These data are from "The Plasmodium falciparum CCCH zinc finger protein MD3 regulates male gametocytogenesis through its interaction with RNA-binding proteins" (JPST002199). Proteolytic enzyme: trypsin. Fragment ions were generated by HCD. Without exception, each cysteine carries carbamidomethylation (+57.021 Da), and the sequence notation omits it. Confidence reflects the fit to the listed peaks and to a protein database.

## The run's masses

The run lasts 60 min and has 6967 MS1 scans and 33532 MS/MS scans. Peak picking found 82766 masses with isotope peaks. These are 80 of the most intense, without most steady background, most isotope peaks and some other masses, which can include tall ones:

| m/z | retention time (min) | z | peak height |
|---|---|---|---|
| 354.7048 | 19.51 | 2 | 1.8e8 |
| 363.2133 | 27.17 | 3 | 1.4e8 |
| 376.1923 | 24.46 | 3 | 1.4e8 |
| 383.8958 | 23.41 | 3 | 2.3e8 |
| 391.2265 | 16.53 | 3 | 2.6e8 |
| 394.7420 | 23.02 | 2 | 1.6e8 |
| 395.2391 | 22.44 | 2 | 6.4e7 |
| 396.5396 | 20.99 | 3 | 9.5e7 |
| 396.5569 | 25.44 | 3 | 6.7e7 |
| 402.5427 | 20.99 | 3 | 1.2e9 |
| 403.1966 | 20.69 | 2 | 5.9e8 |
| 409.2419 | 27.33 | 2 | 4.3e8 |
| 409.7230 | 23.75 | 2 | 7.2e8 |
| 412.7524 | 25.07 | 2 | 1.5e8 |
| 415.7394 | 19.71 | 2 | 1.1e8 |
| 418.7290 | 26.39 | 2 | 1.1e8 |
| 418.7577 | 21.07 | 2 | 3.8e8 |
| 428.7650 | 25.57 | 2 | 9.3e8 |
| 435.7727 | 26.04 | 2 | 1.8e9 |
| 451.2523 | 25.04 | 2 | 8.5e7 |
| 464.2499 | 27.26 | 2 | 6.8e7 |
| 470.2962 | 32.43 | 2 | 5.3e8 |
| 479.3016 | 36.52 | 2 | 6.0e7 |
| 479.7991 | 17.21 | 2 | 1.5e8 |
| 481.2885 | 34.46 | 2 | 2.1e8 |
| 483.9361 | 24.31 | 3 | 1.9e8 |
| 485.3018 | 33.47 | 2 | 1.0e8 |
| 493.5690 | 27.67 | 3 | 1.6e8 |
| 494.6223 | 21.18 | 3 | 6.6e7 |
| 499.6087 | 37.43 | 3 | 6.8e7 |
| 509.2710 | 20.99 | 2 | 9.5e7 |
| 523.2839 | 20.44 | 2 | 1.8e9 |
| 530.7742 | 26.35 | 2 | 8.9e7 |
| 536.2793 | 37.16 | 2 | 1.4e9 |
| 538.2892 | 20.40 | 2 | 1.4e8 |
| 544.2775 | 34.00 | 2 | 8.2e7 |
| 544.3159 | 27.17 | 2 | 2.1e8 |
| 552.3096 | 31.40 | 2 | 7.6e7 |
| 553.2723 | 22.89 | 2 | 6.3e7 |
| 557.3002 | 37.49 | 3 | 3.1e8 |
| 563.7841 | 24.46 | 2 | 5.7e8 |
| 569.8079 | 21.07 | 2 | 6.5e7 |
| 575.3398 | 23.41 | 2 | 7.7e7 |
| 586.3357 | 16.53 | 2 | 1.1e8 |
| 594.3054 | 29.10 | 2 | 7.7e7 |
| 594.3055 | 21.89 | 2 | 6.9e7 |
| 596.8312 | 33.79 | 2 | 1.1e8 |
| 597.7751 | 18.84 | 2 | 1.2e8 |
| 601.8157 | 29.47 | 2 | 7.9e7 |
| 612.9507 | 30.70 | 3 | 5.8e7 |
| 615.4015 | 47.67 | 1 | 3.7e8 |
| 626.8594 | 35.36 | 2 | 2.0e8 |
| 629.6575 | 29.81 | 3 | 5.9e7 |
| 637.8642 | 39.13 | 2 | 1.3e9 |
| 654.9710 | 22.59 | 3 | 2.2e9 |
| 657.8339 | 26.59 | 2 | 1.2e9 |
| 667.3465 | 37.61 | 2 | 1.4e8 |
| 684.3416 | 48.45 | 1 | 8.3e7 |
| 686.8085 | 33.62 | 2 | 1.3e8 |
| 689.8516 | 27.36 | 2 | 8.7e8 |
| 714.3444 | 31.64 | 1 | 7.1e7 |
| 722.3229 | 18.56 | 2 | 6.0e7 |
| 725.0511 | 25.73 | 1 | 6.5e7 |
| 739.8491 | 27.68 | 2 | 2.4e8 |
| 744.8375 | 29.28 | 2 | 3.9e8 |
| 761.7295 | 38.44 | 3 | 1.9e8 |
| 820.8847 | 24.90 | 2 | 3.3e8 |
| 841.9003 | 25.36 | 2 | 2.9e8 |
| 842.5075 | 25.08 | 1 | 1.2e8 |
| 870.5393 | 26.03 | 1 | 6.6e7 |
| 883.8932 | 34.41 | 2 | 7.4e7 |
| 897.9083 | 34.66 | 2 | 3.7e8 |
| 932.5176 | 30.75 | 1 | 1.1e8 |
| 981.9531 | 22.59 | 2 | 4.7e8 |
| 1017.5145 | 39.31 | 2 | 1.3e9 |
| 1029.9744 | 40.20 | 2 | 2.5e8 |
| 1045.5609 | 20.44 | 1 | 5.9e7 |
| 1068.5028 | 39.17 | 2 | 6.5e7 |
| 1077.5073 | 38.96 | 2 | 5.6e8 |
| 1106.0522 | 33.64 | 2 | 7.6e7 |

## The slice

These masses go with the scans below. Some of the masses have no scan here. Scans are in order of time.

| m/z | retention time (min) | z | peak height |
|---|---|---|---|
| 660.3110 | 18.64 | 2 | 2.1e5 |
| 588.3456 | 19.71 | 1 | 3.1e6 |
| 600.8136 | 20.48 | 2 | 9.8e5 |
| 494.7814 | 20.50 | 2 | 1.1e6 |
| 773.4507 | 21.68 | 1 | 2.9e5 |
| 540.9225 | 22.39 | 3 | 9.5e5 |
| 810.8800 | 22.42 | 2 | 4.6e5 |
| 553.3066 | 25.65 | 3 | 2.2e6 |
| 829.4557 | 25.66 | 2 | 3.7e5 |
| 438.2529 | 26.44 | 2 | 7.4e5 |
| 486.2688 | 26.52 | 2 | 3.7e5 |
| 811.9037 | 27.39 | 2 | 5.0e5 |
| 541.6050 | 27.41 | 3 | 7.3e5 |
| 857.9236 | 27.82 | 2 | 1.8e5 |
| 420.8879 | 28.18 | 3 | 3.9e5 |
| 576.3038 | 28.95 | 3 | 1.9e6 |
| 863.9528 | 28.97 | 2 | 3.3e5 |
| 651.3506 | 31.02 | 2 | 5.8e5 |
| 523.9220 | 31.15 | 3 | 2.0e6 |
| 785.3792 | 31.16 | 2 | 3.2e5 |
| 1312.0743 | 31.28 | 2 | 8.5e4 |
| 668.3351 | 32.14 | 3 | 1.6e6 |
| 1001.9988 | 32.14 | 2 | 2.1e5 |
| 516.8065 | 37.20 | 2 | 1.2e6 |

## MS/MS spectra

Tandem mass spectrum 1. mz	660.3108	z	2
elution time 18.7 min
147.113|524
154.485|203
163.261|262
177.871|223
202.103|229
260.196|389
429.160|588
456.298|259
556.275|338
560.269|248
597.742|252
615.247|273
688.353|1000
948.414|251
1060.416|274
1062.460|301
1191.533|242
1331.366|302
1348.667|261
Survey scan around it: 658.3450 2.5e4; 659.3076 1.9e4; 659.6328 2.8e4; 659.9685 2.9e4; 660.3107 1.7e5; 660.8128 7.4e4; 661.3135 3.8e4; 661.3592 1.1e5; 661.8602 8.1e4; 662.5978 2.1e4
Labelled peaks:
147.113 y1
260.196 y2
429.160 internal-PSED
615.247 b5-NH3
688.353 y6
1060.416 b9
1062.460 y9
1191.533 y10
Proposed sequence: KENEMPSEDLK, probability 99%

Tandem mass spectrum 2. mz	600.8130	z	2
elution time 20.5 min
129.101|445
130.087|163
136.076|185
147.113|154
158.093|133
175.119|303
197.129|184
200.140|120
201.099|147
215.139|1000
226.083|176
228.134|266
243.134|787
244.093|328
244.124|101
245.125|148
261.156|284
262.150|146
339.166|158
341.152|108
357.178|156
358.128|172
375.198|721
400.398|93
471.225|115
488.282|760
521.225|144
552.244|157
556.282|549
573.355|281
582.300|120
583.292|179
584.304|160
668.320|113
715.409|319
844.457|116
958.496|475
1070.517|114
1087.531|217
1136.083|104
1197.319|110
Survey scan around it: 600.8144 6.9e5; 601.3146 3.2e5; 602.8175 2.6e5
Labelled peaks:
129.101 y1-H2O
130.087 y1-NH3
147.113 y1
200.140 internal-NI-CO
215.139 a2
226.083 internal-EN-H2O
228.134 internal-NI
243.134 b2
244.093 internal-EN
261.156 y2
339.166 b3-H2O
357.178 b3
375.198 y3
488.282 y4
715.409 y6
844.457 y7
958.496 y8
1070.517 y9-NH3
1087.531 y9
Proposed sequence: IENENIINNK, probability 99%

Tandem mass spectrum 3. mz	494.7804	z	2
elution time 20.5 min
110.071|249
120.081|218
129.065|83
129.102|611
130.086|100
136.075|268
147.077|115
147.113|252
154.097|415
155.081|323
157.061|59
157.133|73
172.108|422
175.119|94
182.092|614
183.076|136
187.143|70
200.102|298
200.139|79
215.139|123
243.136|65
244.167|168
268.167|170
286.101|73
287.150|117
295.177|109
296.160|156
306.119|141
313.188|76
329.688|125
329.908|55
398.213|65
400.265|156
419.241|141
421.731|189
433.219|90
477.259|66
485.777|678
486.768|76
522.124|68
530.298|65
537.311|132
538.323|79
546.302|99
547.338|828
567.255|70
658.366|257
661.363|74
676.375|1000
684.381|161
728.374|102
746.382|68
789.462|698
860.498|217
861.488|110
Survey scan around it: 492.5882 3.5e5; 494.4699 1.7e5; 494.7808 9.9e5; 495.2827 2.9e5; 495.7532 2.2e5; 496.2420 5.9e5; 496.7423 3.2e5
Labelled peaks:
120.081 F immonium
129.102 y1-H2O
130.086 y1-NH3
147.113 y1
172.108 a2
182.092 b2-H2O
183.076 b2-NH3
200.102 b2
215.139 internal-IE-CO
243.136 internal-IE
244.167 y2
295.177 b3-H2O
296.160 b3-NH3
313.188 b3
329.688 y5-H2O++
400.265 y3
421.731 b7++
433.219 internal-EFR
485.777 precursor-H2O++
530.298 y4-NH3
546.302 internal-IEFR
547.338 y4
658.366 y5-H2O
676.375 y5
728.374 b6-NH3
789.462 y6
860.498 y7
Proposed sequence: QAIEFRPK, probability 99%

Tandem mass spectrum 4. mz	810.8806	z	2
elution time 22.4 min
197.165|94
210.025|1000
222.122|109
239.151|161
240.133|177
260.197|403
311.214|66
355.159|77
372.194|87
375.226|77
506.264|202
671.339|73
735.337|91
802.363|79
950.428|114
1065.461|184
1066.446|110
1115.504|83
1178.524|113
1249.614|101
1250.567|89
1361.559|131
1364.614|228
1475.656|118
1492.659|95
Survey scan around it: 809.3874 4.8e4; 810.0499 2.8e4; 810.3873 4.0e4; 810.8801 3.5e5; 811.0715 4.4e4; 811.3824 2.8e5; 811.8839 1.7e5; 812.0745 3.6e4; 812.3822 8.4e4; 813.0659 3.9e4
Labelled peaks:
239.151 b2-H2O
240.133 b2-NH3
260.197 y2
355.159 b3-NH3
372.194 b3
375.226 y3
506.264 y4
671.339 b6
735.337 y6
802.363 precursor-NH3++
950.428 y8
1065.461 y9
1115.504 b10
1178.524 y10
1361.559 b12
1364.614 y12
1475.656 y13-NH3
1492.659 y13
Proposed sequence: KQDALDNTNDMDLK, probability 99%

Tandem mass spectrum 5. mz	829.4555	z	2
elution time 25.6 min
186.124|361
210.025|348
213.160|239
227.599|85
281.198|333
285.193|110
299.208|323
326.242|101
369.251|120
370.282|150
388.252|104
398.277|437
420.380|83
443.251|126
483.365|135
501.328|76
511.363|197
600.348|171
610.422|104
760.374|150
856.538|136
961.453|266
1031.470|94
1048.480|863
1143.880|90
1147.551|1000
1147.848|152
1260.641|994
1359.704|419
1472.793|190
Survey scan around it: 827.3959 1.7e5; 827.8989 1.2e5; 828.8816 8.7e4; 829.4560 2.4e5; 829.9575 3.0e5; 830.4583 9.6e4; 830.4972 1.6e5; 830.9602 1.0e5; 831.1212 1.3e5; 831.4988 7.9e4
Labelled peaks:
186.124 b2
213.160 internal-LV
281.198 b3-H2O
299.208 b3
326.242 internal-LVI
370.282 a4
398.277 b4
483.365 a5
511.363 b5
600.348 y5
610.422 b6
760.374 y6
961.453 y8
1031.470 y9-NH3
1048.480 y9
1147.551 y10
1260.641 y11
1359.704 y12
1472.793 y13
Proposed sequence: GKLVIVSSNCPSIQR, probability 99%

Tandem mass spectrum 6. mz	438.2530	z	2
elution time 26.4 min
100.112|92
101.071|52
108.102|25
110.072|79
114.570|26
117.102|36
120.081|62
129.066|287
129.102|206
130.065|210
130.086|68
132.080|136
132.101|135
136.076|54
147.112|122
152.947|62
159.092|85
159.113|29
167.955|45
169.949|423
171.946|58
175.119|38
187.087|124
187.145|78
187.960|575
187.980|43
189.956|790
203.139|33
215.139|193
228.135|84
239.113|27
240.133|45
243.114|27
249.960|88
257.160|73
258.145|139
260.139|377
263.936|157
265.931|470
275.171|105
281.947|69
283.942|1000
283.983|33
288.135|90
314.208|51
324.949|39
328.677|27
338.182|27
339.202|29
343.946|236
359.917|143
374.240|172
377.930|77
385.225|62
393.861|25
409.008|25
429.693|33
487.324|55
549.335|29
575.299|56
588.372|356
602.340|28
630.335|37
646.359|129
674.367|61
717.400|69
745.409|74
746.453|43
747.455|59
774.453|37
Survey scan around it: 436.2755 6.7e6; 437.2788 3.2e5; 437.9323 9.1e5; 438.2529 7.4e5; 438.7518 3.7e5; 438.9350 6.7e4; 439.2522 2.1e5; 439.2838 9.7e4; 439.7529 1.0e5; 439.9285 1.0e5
Labelled peaks:
101.071 Q immonium
129.102 y1-H2O
130.086 y1-NH3
147.112 y1
159.092 W immonium
257.160 y2-H2O
258.145 y2-NH3
260.139 a2
275.171 y2
288.135 b2
374.240 y3
487.324 y4
588.372 y5
774.453 y6
Proposed sequence: TWTIVQK, probability 99%

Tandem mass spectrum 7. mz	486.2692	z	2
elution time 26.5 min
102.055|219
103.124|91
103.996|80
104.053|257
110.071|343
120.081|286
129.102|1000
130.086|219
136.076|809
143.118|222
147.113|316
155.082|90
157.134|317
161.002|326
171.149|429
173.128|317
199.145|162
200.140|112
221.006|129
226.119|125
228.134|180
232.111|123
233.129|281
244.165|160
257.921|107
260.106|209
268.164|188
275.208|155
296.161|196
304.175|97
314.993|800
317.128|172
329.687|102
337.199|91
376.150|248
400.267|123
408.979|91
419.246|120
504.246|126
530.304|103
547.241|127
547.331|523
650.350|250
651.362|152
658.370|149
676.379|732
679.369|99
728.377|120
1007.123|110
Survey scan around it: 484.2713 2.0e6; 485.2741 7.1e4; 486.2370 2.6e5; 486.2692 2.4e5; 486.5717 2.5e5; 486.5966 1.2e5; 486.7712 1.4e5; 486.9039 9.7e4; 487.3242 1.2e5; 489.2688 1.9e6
Compared with scan 3, the neutral mass is about 17.02 Da lighter. Shared peaks include scan 3's y1, y2, y3, y4 and y5. Shifted by that mass: scan 3's b3 to 296.161.
Labelled peaks:
102.055 E immonium
120.081 F immonium
129.102 y1-H2O
130.086 y1-NH3
147.113 y1
155.082 a2
244.165 y2
268.164 a3
296.161 b3
329.687 y5-H2O++
400.267 y3
547.331 y4
658.370 y5-H2O
676.379 y5
728.377 b6
Proposed sequence: (pyro)-QAIEFRPK, probability 99%

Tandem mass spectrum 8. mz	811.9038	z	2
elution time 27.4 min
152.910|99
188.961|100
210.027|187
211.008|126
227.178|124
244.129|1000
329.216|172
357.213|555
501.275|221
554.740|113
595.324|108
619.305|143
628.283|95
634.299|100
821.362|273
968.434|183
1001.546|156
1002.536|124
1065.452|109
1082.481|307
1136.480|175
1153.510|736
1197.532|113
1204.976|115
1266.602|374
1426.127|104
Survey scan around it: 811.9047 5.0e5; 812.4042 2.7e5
Labelled peaks:
227.178 internal-II
244.129 b3
329.216 a4
357.213 b4
619.305 y5
821.362 y7
968.434 y8
1065.452 y9-NH3
1082.481 y9
1136.480 y10-NH3
1153.510 y10
1266.602 y11
Proposed sequence: SGVIIANFSDDKNDK, probability 99%

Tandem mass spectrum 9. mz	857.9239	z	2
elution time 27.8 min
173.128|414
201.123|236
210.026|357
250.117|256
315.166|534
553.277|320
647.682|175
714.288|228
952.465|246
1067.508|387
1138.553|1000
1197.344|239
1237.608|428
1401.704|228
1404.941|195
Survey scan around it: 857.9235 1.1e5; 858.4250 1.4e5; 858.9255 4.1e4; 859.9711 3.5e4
Labelled peaks:
173.128 a2
201.123 b2
315.166 b3
553.277 y4
1067.508 y9
1138.553 y10
1237.608 y11
Proposed sequence: SINYVADNSVVYTNR, probability 90%

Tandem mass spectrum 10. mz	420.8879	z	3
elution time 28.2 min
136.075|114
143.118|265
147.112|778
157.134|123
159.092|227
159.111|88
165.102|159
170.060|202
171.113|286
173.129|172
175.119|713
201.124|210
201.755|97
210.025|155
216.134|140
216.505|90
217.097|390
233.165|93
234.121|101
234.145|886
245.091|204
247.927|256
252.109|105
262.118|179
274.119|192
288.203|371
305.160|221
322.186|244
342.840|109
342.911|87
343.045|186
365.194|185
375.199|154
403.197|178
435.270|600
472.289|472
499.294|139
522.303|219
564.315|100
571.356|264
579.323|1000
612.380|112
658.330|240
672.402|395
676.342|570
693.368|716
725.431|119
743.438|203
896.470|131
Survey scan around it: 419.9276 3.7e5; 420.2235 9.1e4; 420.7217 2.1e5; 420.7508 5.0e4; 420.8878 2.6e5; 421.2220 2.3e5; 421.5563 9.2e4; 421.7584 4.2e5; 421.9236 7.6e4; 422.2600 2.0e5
Labelled peaks:
175.119 y1
288.203 y2
365.194 b3
375.199 y6++
435.270 y3
564.315 y4
896.470 y7
Proposed sequence: LNHFANEFIR, probability 90%
Likely also present: VATVSLPR [z=2] - b2 171.113, y4 472.289, y5 571.356, y6 672.402, y7 743.438

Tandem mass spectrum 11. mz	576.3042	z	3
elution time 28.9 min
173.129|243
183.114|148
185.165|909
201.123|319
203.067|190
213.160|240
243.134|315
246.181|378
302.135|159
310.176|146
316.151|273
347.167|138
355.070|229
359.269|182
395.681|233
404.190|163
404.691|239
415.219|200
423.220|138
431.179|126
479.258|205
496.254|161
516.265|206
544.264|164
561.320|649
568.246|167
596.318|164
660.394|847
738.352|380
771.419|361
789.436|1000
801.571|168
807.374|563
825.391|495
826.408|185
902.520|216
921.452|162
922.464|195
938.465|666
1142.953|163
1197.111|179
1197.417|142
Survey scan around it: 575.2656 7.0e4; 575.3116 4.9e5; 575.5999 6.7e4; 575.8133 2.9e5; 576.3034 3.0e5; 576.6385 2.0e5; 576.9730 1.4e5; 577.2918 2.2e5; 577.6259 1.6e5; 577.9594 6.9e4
Labelled peaks:
173.129 internal-SL-CO
183.114 internal-SL-H2O
185.165 internal-IV-CO
201.123 internal-SL
203.067 internal-SD
213.160 internal-IV
243.134 internal-LE
246.181 y2
302.135 internal-VSD
316.151 internal-EVS
359.269 y3
404.190 b9-H2O++
404.691 b9-NH3++
415.219 internal-VSDI
431.179 internal-EVSD
496.254 b5
561.320 y5
660.394 y6
738.352 b8
771.419 y7-H2O
789.436 y7
807.374 b9-H2O
825.391 b9
902.520 y8
921.452 b10-NH3
938.465 b10
Proposed sequence: GLTHSANGSLEVSDIVK, probability 99%

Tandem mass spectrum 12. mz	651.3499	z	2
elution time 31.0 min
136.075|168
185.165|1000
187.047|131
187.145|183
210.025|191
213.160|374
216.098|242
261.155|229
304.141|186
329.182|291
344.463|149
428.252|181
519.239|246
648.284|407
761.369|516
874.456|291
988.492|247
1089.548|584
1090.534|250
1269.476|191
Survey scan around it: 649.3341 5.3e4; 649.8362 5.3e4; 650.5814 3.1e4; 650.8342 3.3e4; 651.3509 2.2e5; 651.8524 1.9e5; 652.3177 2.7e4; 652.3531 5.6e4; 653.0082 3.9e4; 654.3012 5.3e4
Labelled peaks:
185.165 a2
213.160 b2
216.098 internal-TN
261.155 y2
329.182 internal-LTN
428.252 b4
519.239 y4
648.284 y5
761.369 y6
874.456 y7
988.492 y8
1089.548 y9
Proposed sequence: VLTNLLEEENK, probability 99%

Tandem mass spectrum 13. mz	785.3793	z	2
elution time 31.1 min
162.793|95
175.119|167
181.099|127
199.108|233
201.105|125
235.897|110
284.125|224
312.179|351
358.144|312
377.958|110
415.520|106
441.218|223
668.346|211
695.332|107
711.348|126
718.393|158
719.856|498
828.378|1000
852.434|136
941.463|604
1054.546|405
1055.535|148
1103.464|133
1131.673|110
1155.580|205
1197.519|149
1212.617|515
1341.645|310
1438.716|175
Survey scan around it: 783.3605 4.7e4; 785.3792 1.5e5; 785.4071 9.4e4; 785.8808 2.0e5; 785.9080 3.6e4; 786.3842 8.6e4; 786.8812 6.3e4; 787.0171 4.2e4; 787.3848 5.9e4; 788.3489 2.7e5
Labelled peaks:
175.119 y1
201.105 a2
284.125 internal-PEG
312.179 y2
358.144 b3
441.218 y3
668.346 y5
711.348 y12-NH3++
719.856 y12++
828.378 y6
941.463 y7
1054.546 y8
1155.580 y9
1212.617 y10
1341.645 y11
1438.716 y12
Proposed sequence: MPEGTLICNLEHR, probability 99%

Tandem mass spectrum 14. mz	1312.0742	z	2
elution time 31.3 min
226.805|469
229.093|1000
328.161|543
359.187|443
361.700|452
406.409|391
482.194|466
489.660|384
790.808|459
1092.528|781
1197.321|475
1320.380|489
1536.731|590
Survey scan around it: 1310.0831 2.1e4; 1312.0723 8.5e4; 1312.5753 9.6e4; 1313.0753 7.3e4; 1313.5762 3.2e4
Labelled peaks:
229.093 b2
328.161 b3
359.187 y3-H2O
1092.528 y10
Proposed sequence: NNVDDLDSDVEEADVTEESAVETK, probability 55%

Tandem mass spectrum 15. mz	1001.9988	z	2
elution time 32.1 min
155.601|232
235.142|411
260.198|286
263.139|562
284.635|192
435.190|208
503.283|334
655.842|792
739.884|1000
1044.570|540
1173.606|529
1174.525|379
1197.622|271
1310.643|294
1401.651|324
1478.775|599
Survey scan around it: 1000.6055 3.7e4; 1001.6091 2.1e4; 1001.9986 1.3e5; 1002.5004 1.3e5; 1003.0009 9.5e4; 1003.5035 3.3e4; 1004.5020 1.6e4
Labelled peaks:
235.142 a2
260.198 y2
263.139 b2
503.283 y4
655.842 y12++
739.884 y14++
1044.570 y10
1173.606 y11
1174.525 b11
1401.651 b13
1478.775 y14
Proposed sequence: VYFDPAHESGAINVNEIK, probability 99%

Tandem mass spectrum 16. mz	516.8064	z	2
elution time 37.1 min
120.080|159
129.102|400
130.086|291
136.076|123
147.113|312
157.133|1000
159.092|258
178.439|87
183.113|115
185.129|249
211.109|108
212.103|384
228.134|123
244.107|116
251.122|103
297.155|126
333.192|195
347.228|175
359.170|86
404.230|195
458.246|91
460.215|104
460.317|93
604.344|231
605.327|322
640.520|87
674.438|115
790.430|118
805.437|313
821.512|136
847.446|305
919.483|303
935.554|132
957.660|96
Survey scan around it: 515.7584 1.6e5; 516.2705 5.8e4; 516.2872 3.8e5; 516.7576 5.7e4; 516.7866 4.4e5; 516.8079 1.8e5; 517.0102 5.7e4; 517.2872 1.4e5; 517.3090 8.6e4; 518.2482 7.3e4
Labelled peaks: none made
Proposed sequence: unknown

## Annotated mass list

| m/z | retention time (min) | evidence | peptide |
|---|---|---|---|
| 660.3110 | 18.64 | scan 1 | KENEMPSEDLK |
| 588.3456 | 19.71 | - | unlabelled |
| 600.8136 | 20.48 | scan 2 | IENENIINNK |
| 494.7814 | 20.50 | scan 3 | QAIEFRPK |
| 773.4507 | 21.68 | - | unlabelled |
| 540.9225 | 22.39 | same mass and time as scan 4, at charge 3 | KQDALDNTNDMDLK |
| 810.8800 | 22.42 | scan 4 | KQDALDNTNDMDLK |
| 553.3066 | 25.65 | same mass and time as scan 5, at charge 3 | GKLVIVSSNCPSIQR |
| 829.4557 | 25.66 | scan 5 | GKLVIVSSNCPSIQR |
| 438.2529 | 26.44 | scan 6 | TWTIVQK |
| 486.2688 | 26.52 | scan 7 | (pyro)-QAIEFRPK |
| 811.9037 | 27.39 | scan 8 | SGVIIANFSDDKNDK |
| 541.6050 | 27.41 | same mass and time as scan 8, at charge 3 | SGVIIANFSDDKNDK |
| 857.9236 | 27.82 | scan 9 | SINYVADNSVVYTNR |
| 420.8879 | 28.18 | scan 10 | LNHFANEFIR |
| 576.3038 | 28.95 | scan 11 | GLTHSANGSLEVSDIVK |
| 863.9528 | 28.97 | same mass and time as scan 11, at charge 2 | GLTHSANGSLEVSDIVK |
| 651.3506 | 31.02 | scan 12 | VLTNLLEEENK |
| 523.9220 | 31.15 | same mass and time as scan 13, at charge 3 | MPEGTLICNLEHR |
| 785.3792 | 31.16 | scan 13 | MPEGTLICNLEHR |
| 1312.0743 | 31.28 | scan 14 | NNVDDLDSDVEEADVTEESAVETK (uncertain) |
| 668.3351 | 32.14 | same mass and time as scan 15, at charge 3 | VYFDPAHESGAINVNEIK |
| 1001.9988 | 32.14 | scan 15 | VYFDPAHESGAINVNEIK |
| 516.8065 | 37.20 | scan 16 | unlabelled |